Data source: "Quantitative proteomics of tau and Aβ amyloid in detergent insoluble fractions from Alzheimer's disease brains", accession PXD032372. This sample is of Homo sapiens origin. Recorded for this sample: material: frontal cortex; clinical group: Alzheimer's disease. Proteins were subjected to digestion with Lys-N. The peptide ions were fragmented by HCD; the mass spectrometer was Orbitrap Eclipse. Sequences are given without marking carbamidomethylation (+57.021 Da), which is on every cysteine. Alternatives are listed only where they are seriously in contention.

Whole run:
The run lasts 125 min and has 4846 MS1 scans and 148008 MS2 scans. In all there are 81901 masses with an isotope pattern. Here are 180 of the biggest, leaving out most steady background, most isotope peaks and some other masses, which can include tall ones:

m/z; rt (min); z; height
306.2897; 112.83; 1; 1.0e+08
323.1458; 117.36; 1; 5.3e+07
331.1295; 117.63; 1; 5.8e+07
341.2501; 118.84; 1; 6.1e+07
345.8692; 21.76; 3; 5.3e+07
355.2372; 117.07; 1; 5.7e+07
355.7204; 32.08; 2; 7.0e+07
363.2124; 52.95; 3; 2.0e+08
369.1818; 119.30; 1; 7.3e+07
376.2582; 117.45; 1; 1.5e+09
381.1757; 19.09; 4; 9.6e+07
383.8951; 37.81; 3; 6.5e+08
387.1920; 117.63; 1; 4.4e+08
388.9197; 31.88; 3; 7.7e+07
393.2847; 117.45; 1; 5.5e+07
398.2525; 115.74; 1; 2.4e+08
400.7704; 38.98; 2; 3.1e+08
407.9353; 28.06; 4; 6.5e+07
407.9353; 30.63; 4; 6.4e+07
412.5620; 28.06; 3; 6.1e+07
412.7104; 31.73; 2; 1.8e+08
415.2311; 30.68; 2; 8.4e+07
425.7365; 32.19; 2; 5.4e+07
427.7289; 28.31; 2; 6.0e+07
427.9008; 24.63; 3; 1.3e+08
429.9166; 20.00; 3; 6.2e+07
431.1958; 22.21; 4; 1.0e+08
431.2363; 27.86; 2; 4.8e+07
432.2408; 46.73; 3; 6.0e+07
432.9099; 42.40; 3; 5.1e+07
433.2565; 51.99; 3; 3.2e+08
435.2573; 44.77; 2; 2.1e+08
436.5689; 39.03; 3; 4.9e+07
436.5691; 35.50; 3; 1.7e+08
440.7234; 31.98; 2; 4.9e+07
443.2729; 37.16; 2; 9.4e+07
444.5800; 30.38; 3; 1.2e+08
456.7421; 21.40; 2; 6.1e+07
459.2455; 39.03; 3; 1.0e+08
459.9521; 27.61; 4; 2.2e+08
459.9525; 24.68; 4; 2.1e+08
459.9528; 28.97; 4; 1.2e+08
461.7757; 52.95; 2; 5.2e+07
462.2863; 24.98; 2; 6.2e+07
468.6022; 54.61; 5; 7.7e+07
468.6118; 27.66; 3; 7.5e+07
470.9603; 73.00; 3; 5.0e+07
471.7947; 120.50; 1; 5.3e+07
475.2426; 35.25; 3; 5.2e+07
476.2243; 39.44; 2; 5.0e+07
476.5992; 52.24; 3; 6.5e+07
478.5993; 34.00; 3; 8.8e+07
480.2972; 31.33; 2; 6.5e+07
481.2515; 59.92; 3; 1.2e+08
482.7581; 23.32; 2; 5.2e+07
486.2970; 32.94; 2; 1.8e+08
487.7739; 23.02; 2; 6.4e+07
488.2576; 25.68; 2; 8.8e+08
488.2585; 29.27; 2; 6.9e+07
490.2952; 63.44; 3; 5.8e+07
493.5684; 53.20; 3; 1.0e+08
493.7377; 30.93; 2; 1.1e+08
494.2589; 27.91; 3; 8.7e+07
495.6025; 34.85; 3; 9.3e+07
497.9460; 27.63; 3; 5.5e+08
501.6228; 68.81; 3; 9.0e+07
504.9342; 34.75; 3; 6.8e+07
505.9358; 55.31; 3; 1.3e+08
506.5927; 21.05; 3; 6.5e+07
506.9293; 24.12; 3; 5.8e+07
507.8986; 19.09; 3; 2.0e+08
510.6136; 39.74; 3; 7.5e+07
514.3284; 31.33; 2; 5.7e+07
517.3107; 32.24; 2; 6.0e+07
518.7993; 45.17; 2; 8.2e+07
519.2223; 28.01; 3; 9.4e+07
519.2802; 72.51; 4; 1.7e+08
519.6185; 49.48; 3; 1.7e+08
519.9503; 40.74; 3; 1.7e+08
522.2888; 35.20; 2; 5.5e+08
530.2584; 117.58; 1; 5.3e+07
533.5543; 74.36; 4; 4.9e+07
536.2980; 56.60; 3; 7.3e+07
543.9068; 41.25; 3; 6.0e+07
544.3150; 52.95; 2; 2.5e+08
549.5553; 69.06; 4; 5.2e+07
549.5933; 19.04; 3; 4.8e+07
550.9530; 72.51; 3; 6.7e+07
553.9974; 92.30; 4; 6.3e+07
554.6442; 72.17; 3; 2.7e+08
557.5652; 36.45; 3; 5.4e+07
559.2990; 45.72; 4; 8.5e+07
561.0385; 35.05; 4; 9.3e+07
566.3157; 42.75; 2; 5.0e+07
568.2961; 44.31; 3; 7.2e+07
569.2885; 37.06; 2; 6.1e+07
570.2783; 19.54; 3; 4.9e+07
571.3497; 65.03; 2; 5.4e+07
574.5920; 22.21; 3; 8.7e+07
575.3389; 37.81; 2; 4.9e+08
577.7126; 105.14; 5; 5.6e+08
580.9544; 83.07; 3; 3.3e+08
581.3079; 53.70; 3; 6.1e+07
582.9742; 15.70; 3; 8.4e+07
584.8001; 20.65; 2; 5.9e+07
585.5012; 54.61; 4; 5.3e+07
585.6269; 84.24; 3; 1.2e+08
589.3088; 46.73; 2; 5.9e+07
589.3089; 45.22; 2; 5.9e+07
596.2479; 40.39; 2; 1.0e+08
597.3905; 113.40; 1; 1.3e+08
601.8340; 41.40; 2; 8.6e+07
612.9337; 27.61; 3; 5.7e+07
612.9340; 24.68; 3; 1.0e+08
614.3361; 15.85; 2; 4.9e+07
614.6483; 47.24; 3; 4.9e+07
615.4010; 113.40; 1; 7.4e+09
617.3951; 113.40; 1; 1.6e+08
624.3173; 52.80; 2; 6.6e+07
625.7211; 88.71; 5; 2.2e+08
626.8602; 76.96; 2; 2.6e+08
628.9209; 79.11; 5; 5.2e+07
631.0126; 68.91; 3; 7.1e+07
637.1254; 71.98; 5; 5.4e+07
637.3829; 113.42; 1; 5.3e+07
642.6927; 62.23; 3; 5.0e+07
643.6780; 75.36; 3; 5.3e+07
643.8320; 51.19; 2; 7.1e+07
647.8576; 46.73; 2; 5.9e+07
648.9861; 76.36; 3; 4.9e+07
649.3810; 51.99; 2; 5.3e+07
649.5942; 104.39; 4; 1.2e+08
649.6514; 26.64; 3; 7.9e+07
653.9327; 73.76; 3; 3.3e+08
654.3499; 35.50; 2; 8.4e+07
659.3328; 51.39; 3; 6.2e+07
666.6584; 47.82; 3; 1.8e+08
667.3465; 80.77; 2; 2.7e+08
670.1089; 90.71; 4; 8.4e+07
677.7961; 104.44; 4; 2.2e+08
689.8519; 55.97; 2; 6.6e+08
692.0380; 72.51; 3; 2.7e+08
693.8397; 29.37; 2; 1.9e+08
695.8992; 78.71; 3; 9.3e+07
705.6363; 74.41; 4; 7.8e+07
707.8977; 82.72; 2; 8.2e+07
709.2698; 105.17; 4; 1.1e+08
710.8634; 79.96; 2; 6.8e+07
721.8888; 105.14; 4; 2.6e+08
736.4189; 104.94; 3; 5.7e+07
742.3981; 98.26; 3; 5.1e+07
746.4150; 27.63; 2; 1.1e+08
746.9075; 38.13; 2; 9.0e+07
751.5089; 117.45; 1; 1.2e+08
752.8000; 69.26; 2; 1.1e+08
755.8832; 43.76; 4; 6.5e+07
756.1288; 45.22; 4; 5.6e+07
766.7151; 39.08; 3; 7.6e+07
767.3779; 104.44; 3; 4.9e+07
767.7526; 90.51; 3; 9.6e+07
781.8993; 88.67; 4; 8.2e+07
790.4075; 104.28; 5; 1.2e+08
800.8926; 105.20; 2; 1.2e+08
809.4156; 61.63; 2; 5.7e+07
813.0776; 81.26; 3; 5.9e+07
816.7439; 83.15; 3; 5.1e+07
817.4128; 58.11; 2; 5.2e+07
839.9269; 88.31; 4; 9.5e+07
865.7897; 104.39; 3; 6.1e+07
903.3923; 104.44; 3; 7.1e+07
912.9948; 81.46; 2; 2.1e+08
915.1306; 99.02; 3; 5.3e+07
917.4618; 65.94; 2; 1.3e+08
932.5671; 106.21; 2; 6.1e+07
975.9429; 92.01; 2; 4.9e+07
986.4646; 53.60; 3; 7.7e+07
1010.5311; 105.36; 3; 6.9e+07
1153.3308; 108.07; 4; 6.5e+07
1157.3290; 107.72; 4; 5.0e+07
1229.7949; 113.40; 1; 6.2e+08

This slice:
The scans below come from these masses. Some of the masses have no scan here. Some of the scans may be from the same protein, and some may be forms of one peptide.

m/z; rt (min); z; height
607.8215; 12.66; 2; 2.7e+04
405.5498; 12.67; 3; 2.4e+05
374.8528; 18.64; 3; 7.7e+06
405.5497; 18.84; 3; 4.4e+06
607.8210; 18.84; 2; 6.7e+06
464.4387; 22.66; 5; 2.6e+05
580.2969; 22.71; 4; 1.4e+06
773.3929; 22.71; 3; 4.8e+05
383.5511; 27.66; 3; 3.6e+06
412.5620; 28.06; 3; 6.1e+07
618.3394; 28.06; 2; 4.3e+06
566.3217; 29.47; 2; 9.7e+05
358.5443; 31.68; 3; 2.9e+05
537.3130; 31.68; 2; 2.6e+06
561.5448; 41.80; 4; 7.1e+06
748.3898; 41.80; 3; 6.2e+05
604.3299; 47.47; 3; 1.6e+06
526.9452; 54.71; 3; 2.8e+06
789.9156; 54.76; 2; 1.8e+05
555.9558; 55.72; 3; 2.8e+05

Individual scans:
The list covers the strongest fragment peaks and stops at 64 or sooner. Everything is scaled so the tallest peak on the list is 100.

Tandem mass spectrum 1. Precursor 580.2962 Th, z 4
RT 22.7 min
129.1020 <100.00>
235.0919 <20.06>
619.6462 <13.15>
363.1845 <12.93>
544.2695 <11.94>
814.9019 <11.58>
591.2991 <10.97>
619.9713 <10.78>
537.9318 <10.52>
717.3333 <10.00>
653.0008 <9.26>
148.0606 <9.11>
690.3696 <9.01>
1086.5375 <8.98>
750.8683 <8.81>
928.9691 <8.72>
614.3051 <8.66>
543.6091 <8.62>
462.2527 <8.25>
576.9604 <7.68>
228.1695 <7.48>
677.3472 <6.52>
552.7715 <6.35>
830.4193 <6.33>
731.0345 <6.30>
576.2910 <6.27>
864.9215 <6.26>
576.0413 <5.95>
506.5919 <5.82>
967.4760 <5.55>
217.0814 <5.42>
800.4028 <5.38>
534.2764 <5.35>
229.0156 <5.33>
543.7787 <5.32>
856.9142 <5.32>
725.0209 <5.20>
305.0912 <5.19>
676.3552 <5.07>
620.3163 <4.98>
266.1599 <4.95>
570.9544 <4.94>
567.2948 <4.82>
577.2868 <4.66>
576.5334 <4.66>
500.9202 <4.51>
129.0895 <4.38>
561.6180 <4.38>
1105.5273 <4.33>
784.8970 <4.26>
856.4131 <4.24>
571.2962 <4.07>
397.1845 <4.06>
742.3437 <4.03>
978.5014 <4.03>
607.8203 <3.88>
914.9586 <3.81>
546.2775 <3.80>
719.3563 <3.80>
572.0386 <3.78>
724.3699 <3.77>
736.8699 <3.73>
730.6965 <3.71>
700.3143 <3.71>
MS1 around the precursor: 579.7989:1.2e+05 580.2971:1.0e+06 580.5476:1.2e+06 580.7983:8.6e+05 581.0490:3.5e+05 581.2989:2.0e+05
Fragment ions:
* 148.06 = y1 +E
* 235.09 = y2 +S
* 363.18 = y3 +K
* 462.25 = y4 +V
* 591.30 = y5 +E
* 690.37 = y6 +V
* 1086.54 = y11
* 543.78 = y11++
* 607.82 = y12++ +K
* 676.36 = y13++ +H
* 677.35 = y20+++
* 730.70 = y21+++ +C
* 546.28 = b5
* 717.33 = b7 +GN
* 830.42 = b8 +I
* 967.48 = b9 +H
* 552.77 = b10++ +H
* 750.87 = b15++
* 500.92 = b15+++
* 814.90 = b16++ +Q
* 543.61 = b16+++
* 928.97 = b18++ +VE
* 619.65 = b18+++
* 978.50 = b19++ +V
* 724.37 = b21+++ +KS
* 217.08 = y2-H2O
* 800.40 = y7-H2O
* 700.31 = b7-NH3
* 544.27 = b10-NH3++
* 576.04 = precursor-NH3++++
* 228.17 = internal-VK
* 266.16 = internal-HK
* 305.09 = internal-CGS
* 397.18 = internal-PGGGQ
* 576.29 = precursor-NH3++++ isotope
* 731.03 = y21+++ isotope
Sequence: KCGSLGNIHHKPGGGQVEVKSE [very high, 99%]

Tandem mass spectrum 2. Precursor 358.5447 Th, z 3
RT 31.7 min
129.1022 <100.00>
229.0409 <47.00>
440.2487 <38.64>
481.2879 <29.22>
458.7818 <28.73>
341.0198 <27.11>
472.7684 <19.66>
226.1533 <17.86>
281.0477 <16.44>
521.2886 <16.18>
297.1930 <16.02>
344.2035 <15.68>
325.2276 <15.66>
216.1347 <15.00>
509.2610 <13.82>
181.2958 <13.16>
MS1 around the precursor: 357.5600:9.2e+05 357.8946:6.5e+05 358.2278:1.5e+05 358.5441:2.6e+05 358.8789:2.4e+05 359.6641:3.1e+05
Fragment ions:
* 521.29 = y5
* 226.15 = b2 +KP
* 325.23 = b3 +V
* 440.25 = b4 +D
Sequence: KPVDLSKVTS [high, 90%]

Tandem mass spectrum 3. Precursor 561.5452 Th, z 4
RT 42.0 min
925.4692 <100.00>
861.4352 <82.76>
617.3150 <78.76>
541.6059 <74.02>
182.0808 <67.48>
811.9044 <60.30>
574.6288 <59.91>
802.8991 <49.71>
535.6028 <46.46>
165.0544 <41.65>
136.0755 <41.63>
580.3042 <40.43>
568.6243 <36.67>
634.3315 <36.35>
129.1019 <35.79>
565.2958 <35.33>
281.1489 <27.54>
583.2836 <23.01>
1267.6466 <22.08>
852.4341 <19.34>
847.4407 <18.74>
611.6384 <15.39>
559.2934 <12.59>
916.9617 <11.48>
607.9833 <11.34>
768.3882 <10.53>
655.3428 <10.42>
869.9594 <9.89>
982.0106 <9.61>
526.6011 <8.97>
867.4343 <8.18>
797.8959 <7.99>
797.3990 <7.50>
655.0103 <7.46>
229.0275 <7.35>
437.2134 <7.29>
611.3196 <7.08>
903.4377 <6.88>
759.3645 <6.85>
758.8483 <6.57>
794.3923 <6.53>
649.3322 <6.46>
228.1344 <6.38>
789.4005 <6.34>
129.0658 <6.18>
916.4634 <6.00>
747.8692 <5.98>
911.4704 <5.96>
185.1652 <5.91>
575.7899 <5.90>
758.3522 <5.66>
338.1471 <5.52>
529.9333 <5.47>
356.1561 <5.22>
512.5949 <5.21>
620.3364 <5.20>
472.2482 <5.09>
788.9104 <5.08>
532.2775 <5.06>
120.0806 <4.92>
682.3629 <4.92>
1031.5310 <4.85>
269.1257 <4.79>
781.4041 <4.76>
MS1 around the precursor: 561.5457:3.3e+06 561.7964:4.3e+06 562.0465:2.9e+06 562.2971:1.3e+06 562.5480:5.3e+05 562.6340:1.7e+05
Fragment ions:
* 182.08 = y1 +Y
* 281.15 = y2 +V
* 903.44 = b8
* 1031.53 = b9 +K
* 1267.65 = b11 +HV
* 634.33 = b11++
* 768.39 = b15++
* 512.59 = b15+++
* 811.90 = b16++ +S
* 541.61 = b16+++
* 861.44 = b17++ +V
* 574.63 = b17+++
* 925.47 = b18++ +Q
* 617.32 = b18+++
* 982.01 = b19++ +I
* 655.01 = b19+++
* 575.79 = b10-H2O++
* 802.90 = b16-H2O++
* 852.43 = b17-H2O++
* 916.46 = b18-H2O++
* 916.96 = b18-NH3++
* 228.13 = internal-NI
* 269.13 = internal-PGGG
* 356.16 = internal-PGGGS
* 136.08 = immonium Y
* 655.34 = b19+++ isotope
Sequence: KCGSKDNIKHVPGGGSVQIVY [high, 90%]

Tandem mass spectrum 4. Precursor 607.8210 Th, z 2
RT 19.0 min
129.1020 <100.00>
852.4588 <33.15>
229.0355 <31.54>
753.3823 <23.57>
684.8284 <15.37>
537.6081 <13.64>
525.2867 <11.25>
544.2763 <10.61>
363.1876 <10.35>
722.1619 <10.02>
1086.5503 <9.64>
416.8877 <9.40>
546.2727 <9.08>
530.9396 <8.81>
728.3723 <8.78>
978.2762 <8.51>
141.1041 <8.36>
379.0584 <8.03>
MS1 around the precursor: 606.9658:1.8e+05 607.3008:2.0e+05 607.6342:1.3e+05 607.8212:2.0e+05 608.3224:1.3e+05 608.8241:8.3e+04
Fragment ions:
* 363.19 = y3 +KSE
* 1086.55 = y11
* 525.29 = b6
* 753.38 = b8 +VE
* 852.46 = b9 +V
Sequence: KPGGGQVEVKSE [high, 90%]

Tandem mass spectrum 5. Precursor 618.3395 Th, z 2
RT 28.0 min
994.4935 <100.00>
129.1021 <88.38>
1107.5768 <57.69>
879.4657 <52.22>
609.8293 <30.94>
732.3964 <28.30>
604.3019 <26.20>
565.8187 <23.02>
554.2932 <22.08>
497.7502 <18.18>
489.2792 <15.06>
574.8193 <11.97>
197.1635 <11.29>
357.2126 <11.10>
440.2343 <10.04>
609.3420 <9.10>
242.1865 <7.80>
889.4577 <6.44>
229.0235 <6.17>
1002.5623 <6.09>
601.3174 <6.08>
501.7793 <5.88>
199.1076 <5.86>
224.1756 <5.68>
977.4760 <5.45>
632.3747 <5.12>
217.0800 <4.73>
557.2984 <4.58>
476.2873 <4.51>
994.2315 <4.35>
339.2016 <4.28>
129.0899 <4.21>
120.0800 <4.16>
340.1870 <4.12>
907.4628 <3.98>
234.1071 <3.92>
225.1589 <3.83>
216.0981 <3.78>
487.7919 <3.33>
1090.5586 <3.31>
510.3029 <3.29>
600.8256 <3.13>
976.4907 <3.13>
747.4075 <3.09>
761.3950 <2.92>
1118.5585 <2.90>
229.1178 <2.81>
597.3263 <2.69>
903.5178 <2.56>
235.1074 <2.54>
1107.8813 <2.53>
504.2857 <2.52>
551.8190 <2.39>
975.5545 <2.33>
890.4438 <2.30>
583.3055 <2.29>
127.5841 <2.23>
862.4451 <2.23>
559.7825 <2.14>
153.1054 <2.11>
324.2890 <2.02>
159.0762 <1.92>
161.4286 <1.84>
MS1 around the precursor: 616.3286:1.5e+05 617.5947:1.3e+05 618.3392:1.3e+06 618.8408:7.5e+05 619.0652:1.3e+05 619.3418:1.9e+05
Fragment ions:
* 234.11 = y2 +QS
* 489.28 = y4 +RV
* 604.30 = y5 +D
* 732.40 = y6 +K
* 879.47 = y7 +F
* 440.23 = y7++
* 994.49 = y8 +D
* 497.75 = y8++
* 1107.58 = y9 +L
* 554.29 = y9++
* 242.19 = b2 +KL
* 357.21 = b3 +D
* 504.29 = b4 +F
* 632.37 = b5 +K
* 747.41 = b6 +D
* 903.52 = b7 +R
* 1002.56 = b8 +V
* 565.82 = b9++ +Q
* 216.10 = y2-H2O
* 217.08 = y2-NH3
* 862.45 = y7-NH3
* 976.49 = y8-H2O
* 977.48 = y8-NH3
* 1090.56 = y9-NH3
* 224.18 = b2-H2O
* 225.16 = b2-NH3
* 339.20 = b3-H2O
* 340.19 = b3-NH3
* 557.30 = b9-NH3++
* 476.29 = a4
* 609.34 = precursor-H2O++
* 609.83 = precursor-NH3++
* 229.12 = internal-LD
* 120.08 = immonium F
Sequence: KLDFKDRVQS [very high, 99%]

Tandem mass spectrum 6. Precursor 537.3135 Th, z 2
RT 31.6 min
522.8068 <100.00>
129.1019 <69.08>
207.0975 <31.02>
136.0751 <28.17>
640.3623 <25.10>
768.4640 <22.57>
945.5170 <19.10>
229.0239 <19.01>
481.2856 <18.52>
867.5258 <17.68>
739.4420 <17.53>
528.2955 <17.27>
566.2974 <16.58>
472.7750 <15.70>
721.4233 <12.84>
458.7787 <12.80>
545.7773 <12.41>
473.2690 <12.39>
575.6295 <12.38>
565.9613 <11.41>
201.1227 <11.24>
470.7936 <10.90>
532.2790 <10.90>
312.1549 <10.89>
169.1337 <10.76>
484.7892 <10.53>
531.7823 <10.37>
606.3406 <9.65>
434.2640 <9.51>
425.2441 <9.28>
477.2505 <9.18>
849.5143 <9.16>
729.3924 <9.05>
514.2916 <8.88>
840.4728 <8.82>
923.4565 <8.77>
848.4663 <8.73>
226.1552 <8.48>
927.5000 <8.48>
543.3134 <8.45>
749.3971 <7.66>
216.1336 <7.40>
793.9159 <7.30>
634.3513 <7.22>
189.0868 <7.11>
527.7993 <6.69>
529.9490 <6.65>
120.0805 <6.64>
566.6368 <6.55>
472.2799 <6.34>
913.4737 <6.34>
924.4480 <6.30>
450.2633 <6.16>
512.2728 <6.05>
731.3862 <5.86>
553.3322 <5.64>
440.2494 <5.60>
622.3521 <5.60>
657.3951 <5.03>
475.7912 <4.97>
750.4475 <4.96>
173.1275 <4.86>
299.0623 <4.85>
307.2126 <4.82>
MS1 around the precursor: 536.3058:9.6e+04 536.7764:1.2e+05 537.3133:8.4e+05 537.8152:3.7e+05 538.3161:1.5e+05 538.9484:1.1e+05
Fragment ions:
* 207.10 = y2 +TS
* 434.26 = y4 +KV
* 749.40 = y7 +DLS
* 848.47 = y8 +V
* 945.52 = y9 +P
* 473.27 = y9++
* 226.16 = b2 +KP
* 440.25 = b4 +VD
* 553.33 = b5 +L
* 640.36 = b6 +S
* 768.46 = b7 +K
* 867.53 = b8 +V
* 484.79 = b9++ +T
* 189.09 = y2-H2O
* 731.39 = y7-H2O
* 927.50 = y9-H2O
* 307.21 = b3-H2O
* 622.35 = b6-H2O
* 750.45 = b7-H2O
* 849.51 = b8-H2O
* 475.79 = b9-H2O++
* 312.15 = internal-PVD
* 512.27 = internal-PVDLS
Sequence: KPVDLSKVTS [very high, 99%]

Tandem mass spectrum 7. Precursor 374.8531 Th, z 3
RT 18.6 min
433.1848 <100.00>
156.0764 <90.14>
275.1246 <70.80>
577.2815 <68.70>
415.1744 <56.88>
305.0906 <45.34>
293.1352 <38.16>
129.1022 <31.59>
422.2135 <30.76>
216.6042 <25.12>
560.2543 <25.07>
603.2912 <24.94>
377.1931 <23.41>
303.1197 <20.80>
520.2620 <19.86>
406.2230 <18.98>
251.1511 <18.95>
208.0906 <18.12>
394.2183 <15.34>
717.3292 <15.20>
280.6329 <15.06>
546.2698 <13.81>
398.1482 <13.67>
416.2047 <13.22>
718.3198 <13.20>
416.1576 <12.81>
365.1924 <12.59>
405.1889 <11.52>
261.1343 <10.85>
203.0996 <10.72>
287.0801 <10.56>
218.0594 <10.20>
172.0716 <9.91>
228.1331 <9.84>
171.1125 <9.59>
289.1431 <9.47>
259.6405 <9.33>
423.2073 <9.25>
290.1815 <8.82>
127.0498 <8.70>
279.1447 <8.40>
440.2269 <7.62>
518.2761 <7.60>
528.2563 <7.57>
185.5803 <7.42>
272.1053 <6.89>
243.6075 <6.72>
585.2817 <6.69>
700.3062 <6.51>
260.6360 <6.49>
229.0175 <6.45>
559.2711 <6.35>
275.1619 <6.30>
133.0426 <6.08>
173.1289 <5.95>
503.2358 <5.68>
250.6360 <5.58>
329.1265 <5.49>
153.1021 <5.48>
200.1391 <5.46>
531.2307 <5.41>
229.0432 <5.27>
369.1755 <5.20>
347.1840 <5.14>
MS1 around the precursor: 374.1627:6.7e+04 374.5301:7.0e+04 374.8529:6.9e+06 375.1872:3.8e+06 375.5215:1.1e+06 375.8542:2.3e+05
Fragment ions:
* 156.08 = y1 +H
* 293.14 = y2 +H
* 406.22 = y3 +I
* 520.26 = y4 +N
* 260.64 = y4++
* 577.28 = y5 +G
* 289.14 = y5++
* 433.18 = b4
* 546.27 = b5 +L
* 603.29 = b6 +G
* 717.33 = b7 +N
* 275.12 = y2-H2O
* 503.24 = y4-NH3
* 560.25 = y5-NH3
* 280.63 = y5-NH3++
* 272.11 = b2-NH3
* 329.13 = b3-NH3
* 415.17 = b4-H2O
* 416.16 = b4-NH3
* 208.09 = b4-H2O++
* 528.26 = b5-H2O
* 585.28 = b6-H2O
* 700.31 = b7-NH3
* 261.13 = a2
* 405.19 = a4
* 518.28 = a5
* 369.18 = precursor-NH3+++
* 171.11 = internal-LG
* 172.07 = internal-GN
* 200.14 = internal-NI-CO
* 218.06 = internal-CG
* 228.13 = internal-NI
* 251.15 = internal-IH
* 287.08 = internal-CGS-H2O
* 305.09 = internal-CGS
* 365.19 = internal-NIH
* 422.21 = internal-GNIH
* 133.04 = immonium C(cam)
Sequence: KCGSLGNIHH [very high, 99%]

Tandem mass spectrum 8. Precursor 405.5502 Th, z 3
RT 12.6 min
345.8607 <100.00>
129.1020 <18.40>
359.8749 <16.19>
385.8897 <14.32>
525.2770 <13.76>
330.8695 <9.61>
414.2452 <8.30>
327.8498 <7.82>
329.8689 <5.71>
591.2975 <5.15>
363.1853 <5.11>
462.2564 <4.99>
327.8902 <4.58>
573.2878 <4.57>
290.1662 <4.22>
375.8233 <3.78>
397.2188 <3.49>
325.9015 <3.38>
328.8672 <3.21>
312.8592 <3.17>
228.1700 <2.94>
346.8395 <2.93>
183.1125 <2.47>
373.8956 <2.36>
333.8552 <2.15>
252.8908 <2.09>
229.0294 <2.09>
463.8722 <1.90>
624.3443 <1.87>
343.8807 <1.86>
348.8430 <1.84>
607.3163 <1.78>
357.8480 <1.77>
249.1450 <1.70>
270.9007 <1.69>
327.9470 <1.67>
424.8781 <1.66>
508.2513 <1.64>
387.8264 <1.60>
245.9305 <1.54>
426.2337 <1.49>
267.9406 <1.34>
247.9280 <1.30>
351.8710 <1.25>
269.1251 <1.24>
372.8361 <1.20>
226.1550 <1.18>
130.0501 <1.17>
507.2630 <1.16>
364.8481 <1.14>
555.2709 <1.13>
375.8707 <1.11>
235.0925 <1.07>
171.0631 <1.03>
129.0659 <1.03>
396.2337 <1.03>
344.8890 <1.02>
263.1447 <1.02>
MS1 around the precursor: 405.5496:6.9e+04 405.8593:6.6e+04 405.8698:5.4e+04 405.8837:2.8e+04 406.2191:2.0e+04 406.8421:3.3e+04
Relative to scan 1, this peptide measures about 1103.53 Da lighter. The peaks in common include that scan's y2, y3, y4 and y5. Shifted by that mass, divided by the ion's charge: that scan's b16++ to 263.14 (b6++ here).
Fragment ions:
* 235.09 = y2 +SE
* 363.19 = y3 +K
* 462.26 = y4 +V
* 591.30 = y5 +E
* 226.16 = b2 +KP
* 397.22 = b5 +GGG
* 525.28 = b6 +Q
* 263.14 = b6++
* 624.34 = b7 +V
* 130.05 = y1-H2O
* 573.29 = y5-H2O
* 507.26 = b6-H2O
* 508.25 = b6-NH3
* 607.32 = b7-NH3
Sequence: KPGGGQVEVKSE [very high, 99%]

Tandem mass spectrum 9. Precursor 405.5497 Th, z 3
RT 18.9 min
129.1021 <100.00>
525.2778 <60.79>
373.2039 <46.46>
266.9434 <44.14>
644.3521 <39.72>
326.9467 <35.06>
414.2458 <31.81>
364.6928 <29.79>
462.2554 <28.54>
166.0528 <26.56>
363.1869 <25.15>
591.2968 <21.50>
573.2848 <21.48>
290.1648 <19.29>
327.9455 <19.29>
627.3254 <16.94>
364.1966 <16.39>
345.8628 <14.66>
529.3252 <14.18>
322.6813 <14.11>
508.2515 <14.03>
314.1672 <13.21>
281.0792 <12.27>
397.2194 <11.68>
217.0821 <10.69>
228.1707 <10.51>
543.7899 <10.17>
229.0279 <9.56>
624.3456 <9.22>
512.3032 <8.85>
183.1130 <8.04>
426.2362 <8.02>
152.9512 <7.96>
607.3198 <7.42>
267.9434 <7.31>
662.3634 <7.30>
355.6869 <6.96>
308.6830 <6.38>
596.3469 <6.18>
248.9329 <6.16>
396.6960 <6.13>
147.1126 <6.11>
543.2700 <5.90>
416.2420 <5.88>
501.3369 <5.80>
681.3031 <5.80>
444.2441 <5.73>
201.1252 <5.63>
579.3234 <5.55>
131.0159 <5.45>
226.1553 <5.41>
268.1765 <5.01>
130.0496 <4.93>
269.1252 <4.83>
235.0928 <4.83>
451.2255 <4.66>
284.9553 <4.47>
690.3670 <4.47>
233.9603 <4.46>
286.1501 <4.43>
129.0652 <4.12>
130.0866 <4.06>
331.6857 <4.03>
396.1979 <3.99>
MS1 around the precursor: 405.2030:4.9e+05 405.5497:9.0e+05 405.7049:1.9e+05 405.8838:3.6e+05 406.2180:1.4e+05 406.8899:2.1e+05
Same precursor as scan 8, but 6 min later. Recurring here: scan 8's b2, b5, b6, b7, y2, y3, y4 and y5.
Fragment ions:
* 235.09 = y2 +SE
* 363.19 = y3 +K
* 462.26 = y4 +V
* 591.30 = y5 +E
* 690.37 = y6 +V
* 226.16 = b2 +KP
* 397.22 = b5 +GGG
* 525.28 = b6 +Q
* 624.35 = b7 +V
* 130.05 = y1-H2O
* 217.08 = y2-H2O
* 444.24 = y4-H2O
* 573.28 = y5-H2O
* 508.25 = b6-NH3
* 607.32 = b7-NH3
* 596.35 = a7
* 269.13 = internal-PGGG
Sequence: KPGGGQVEVKSE [very high, 99%]

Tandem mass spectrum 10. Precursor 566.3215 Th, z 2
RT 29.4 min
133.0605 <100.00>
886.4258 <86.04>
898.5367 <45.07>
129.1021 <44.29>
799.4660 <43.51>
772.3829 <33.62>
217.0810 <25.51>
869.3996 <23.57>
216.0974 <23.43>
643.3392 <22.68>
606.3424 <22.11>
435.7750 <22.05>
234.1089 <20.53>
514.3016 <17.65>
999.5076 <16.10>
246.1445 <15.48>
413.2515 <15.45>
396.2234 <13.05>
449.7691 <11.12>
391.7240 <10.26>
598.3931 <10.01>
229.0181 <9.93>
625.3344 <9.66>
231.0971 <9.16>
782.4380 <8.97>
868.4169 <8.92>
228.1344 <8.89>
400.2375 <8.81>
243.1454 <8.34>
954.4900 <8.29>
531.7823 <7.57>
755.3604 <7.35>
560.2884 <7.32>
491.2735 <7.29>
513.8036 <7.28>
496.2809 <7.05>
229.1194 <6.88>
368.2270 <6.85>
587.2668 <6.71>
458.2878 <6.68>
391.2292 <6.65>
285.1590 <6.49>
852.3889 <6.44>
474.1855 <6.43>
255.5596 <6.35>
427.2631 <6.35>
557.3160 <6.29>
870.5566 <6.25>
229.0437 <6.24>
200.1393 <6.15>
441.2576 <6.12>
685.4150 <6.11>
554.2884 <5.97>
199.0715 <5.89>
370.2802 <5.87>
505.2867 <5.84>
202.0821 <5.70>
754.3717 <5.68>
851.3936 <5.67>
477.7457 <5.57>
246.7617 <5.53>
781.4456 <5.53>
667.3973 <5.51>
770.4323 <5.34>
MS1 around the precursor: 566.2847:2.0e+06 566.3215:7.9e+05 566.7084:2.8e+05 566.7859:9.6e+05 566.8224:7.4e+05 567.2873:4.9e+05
Fragment ions:
* 234.11 = y2 +QS
* 370.28 = b3 +KKL
* 598.39 = b5 +DL
* 685.42 = b6 +S
* 799.47 = b7 +N
* 400.24 = b7++
* 898.54 = b8 +V
* 449.77 = b8++
* 513.80 = b9++ +Q
* 216.10 = y2-H2O
* 217.08 = y2-NH3
* 781.45 = b7-H2O
* 782.44 = b7-NH3
* 391.23 = b7-H2O++
* 391.72 = b7-NH3++
* 441.26 = b8-NH3++
* 505.29 = b9-NH3++
* 557.32 = precursor-H2O++
Sequence: KKLDLSNVQS [very high, 99%]
Probably mixed in: KNGITEENLN/2 at m/z 566.28, with y1 133.06, b2 243.15, y2 246.14, b4 413.25, b5 514.30, b6 643.34, b7 772.38, b8 886.43, b9 999.51

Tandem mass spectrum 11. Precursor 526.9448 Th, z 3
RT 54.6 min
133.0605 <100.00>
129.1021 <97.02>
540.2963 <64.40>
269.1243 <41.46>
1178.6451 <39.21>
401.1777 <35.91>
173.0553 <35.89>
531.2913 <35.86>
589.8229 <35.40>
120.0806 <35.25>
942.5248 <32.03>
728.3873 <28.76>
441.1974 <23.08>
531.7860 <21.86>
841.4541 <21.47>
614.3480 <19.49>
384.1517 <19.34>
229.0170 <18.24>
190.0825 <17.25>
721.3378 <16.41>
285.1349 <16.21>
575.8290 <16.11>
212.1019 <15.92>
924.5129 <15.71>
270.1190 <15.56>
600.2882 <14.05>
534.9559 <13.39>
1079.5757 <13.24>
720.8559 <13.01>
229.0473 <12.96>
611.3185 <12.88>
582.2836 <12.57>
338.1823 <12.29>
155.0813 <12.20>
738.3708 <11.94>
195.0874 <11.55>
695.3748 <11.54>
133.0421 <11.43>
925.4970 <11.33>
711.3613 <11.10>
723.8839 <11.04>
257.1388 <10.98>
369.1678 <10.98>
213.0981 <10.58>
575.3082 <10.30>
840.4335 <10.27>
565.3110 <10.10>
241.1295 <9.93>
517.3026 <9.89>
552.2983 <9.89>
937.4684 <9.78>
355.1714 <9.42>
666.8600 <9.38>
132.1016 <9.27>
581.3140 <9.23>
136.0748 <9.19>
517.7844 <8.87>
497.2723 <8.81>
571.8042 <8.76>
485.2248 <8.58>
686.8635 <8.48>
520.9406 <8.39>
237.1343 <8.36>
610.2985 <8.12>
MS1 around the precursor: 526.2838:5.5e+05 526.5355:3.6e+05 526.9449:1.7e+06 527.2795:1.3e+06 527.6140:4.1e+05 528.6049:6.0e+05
Fragment ions:
* 133.06 = y1 +N
* 190.08 = y2 +G
* 401.18 = y5 +PGG
* 614.35 = b6
* 728.39 = b7 +N
* 942.52 = b9 +IT
* 1079.58 = b10 +H
* 540.30 = b10++
* 1178.65 = b11 +V
* 589.82 = b11++
* 666.86 = b13++ +PG
* 695.37 = b14++ +G
* 723.88 = b15++ +G
* 173.06 = y2-NH3
* 384.15 = y5-NH3
* 721.34 = y8-NH3
* 711.36 = b7-NH3
* 924.51 = b9-H2O
* 925.50 = b9-NH3
* 531.29 = b10-H2O++
* 531.79 = b10-NH3++
* 581.31 = b11-NH3++
* 686.86 = b14-NH3++
* 520.94 = precursor-H2O+++
* 155.08 = internal-PG
* 212.10 = internal-PGG
* 237.13 = internal-HV
* 269.12 = internal-PGGG
* 338.18 = internal-THV
Sequence: KIGSLDNITHVPGGGN [very high, 99%]

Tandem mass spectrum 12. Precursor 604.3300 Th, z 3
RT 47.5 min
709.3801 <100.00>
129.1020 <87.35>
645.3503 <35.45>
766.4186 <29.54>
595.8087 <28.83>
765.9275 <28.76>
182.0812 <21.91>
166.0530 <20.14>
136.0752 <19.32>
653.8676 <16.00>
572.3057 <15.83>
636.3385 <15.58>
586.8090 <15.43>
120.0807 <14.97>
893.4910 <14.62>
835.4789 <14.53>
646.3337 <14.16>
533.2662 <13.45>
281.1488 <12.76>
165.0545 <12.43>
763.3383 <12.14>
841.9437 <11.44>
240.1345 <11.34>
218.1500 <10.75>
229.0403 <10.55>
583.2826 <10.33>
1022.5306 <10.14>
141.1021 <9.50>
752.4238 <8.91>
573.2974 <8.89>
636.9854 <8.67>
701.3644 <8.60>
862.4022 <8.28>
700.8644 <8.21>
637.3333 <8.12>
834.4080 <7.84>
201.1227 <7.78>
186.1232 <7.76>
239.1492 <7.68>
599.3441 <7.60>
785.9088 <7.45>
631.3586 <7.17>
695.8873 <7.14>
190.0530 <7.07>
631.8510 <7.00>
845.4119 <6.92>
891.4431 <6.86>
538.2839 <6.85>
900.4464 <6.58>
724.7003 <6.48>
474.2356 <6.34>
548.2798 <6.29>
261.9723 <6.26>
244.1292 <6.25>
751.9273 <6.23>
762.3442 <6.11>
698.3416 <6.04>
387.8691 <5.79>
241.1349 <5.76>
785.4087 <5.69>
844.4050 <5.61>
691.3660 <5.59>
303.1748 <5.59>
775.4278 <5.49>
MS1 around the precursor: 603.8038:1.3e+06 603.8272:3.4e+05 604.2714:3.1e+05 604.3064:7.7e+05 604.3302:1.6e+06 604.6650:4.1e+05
Against scan 3, this peptide measures about 432.18 Da lighter. The peaks in common include that scan's y1 and y2. Moved by the same mass, divided by the ion's charge: that scan's b9 to 599.34 (b5 here), b11 to 835.48 (b7 here), b16++ to 595.81 (b12++ here), b17++ to 645.35 (b13++ here), b18++ to 709.38 (b14++ here).
Fragment ions:
* 182.08 = y1 +Y
* 281.15 = y2 +V
* 841.94 = y16++
* 244.13 = b2 +KD
* 599.34 = b5 +NIK
* 835.48 = b7 +HV
* 595.81 = b12++
* 645.35 = b13++ +V
* 709.38 = b14++ +Q
* 765.93 = b15++ +I
* 691.37 = y6-NH3
* 775.43 = y15-H2O++
* 586.81 = b12-H2O++
* 636.34 = b13-H2O++
* 700.86 = b14-NH3++
* 136.08 = immonium Y
* 701.36 = b14-NH3++ isotope
Sequence: KDNIKHVPGGGSVQIVY [very high, 99%]

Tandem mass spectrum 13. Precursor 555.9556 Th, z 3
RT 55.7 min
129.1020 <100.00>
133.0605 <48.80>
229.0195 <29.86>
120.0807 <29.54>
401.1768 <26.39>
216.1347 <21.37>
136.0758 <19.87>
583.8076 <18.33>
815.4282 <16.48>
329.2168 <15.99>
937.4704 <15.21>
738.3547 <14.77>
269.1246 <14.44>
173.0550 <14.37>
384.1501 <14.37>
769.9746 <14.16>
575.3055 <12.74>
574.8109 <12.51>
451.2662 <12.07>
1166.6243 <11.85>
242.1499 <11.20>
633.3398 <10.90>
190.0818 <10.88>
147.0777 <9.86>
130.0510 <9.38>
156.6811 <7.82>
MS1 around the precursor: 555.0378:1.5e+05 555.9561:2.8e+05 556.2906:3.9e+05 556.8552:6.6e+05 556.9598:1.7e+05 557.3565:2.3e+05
Compared with scan 11, this peptide measures about 87.03 Da heavier. Shared peaks include that scan's y1, y2 and y5. Shifted by that mass, divided by the ion's charge: that scan's b7 to 815.43 (b8 here), b10 to 1166.62 (b11 here), b10++ to 583.81 (b11++ here), b11++ to 633.34 (b12++ here).
Fragment ions:
* 133.06 = y1 +N
* 190.08 = y2 +G
* 401.18 = y5 +PGG
* 738.35 = y8 +THV
* 216.13 = b2 +SK
* 329.22 = b3 +I
* 815.43 = b8
* 1166.62 = b11 +ITH
* 583.81 = b11++
* 633.34 = b12++ +V
* 173.06 = y2-NH3
* 384.15 = y5-NH3
* 574.81 = b11-H2O++
* 575.31 = b11-NH3++
* 269.12 = internal-PGGG
* 451.27 = internal-ITHV
Sequence: SKIGSLDNITHVPGGGN [very high, 99%]

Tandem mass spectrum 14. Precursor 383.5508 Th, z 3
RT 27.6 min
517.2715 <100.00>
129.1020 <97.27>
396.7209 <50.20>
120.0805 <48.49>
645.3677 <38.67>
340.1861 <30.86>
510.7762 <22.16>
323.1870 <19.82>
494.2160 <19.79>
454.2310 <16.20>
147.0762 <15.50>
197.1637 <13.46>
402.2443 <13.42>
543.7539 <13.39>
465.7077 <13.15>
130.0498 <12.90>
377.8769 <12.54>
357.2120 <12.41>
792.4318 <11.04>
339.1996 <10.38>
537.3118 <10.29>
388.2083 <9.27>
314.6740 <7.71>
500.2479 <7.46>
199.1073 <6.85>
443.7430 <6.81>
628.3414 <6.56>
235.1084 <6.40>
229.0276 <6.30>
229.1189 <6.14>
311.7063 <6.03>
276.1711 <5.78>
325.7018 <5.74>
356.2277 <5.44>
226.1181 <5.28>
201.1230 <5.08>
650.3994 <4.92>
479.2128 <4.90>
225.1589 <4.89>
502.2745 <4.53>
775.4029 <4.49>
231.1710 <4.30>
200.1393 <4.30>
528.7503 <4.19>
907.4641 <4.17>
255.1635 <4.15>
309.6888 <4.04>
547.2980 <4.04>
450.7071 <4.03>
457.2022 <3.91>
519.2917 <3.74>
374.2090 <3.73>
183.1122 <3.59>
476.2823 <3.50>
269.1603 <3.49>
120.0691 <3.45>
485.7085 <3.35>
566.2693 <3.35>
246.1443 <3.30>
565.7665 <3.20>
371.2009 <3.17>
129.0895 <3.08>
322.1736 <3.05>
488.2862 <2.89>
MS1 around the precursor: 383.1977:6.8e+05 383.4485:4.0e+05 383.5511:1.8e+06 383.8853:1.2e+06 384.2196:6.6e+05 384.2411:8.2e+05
Against scan 5, the neutral mass is about 87.03 Da lighter. The peaks in common include that scan's b3. Moved by the same mass: scan 5's y2 to 147.08 (y1 here), y4 to 402.24 (y3 here), y5 to 517.27 (y4 here), y6 to 645.37 (y5 here), y7 to 792.43 (y6 here).
Fragment ions:
* 147.08 = y1 +Q
* 246.14 = y2 +V
* 402.24 = y3 +R
* 517.27 = y4 +D
* 645.37 = y5 +K
* 323.19 = y5++
* 792.43 = y6 +F
* 396.72 = y6++
* 907.46 = y7 +D
* 454.23 = y7++
* 510.78 = y8++ +L
* 357.21 = b3 +KLD
* 374.21 = b6++ +FKD
* 130.05 = y1-NH3
* 229.12 = y2-NH3
* 500.25 = y4-NH3
* 628.34 = y5-NH3
* 314.67 = y5-NH3++
* 775.40 = y6-NH3
* 388.21 = y6-NH3++
* 225.16 = b2-NH3
* 339.20 = b3-H2O
* 340.19 = b3-NH3
* 443.74 = b7-NH3++
* 377.88 = precursor-NH3+++
* 276.17 = internal-FK
* 371.20 = internal-DRV
* 547.30 = internal-FKDR
* 120.08 = immonium F
Sequence: KLDFKDRVQ [very high, 99%]

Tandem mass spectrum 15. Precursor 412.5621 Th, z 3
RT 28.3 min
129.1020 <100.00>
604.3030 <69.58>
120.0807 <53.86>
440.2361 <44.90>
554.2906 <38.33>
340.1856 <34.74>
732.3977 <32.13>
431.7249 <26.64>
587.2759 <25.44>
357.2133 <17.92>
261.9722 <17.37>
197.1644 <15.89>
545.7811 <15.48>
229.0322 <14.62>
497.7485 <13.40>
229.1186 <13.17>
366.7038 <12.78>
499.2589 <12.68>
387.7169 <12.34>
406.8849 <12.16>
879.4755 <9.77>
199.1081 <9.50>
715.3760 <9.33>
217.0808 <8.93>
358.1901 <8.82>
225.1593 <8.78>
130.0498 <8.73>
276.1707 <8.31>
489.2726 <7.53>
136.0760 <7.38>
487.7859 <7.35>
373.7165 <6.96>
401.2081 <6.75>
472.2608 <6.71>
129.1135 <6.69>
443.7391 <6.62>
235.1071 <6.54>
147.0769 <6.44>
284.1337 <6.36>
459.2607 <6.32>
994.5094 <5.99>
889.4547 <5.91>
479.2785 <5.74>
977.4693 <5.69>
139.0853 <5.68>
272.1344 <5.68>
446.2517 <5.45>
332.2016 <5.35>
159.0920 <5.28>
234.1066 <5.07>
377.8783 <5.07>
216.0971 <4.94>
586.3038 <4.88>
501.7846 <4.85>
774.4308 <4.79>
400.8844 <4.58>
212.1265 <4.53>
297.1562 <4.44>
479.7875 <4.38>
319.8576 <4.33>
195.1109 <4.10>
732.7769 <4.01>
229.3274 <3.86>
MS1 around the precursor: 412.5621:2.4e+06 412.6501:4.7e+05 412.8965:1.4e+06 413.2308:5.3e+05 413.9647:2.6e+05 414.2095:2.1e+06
Same neutral mass as scan 5, in a different charge state and at about the same time. The peaks in common include that scan's y4, y5, y6, y7, y7++, y8, y8++ and y9++.
Fragment ions:
* 234.11 = y2 +QS
* 489.27 = y4 +RV
* 604.30 = y5 +D
* 732.40 = y6 +K
* 366.70 = y6++
* 879.48 = y7 +F
* 440.24 = y7++
* 994.51 = y8 +D
* 497.75 = y8++
* 554.29 = y9++ +L
* 357.21 = b3 +KLD
* 501.78 = b8++
* 216.10 = y2-H2O
* 217.08 = y2-NH3
* 472.26 = y4-NH3
* 586.30 = y5-H2O
* 587.28 = y5-NH3
* 715.38 = y6-NH3
* 358.19 = y6-NH3++
* 431.72 = y7-NH3++
* 977.47 = y8-NH3
* 545.78 = y9-NH3++
* 225.16 = b2-NH3
* 340.19 = b3-NH3
* 443.74 = b7-NH3++
* 406.88 = precursor-NH3+++
* 229.12 = internal-LD
* 272.13 = internal-DR
* 276.17 = internal-FK
* 499.26 = internal-DRVQ
* 120.08 = immonium F
* 129.11 = immonium R
Sequence: KLDFKDRVQS [very high, 99%]

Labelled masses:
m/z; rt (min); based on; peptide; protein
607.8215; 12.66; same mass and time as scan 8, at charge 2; KPGGGQVEVKSE; MAPT
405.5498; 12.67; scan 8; KPGGGQVEVKSE; MAPT
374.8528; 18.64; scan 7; KCGSLGNIHH; MAPT
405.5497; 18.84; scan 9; KPGGGQVEVKSE; MAPT
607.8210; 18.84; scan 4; KPGGGQVEVKSE; MAPT
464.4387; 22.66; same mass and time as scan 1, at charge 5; KCGSLGNIHHKPGGGQVEVKSE; MAPT
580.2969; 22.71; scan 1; KCGSLGNIHHKPGGGQVEVKSE; MAPT
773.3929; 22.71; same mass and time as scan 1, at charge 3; KCGSLGNIHHKPGGGQVEVKSE; MAPT
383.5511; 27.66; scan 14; KLDFKDRVQ; MAPT
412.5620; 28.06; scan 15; KLDFKDRVQS; MAPT
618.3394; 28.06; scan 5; KLDFKDRVQS; MAPT
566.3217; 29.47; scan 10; KKLDLSNVQS; MAPT
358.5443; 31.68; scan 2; KPVDLSKVTS; MAPT
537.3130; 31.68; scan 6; KPVDLSKVTS; MAPT
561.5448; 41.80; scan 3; KCGSKDNIKHVPGGGSVQIVY; MAPT
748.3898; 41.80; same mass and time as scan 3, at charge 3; KCGSKDNIKHVPGGGSVQIVY; MAPT
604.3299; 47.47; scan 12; KDNIKHVPGGGSVQIVY; MAPT
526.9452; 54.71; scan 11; KIGSLDNITHVPGGGN; MAPT
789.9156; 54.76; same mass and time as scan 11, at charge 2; KIGSLDNITHVPGGGN; MAPT
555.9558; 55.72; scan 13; SKIGSLDNITHVPGGGN; MAPT

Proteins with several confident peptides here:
- Scans 1, 2, 3, 4, 5, 6, 7, 8, 9, 10, 11, 12, 13, 14 and 15: 11 peptides of Microtubule-associated protein tau (MAPT, P10636). These scans cover residues 597-685 of its 758 residues.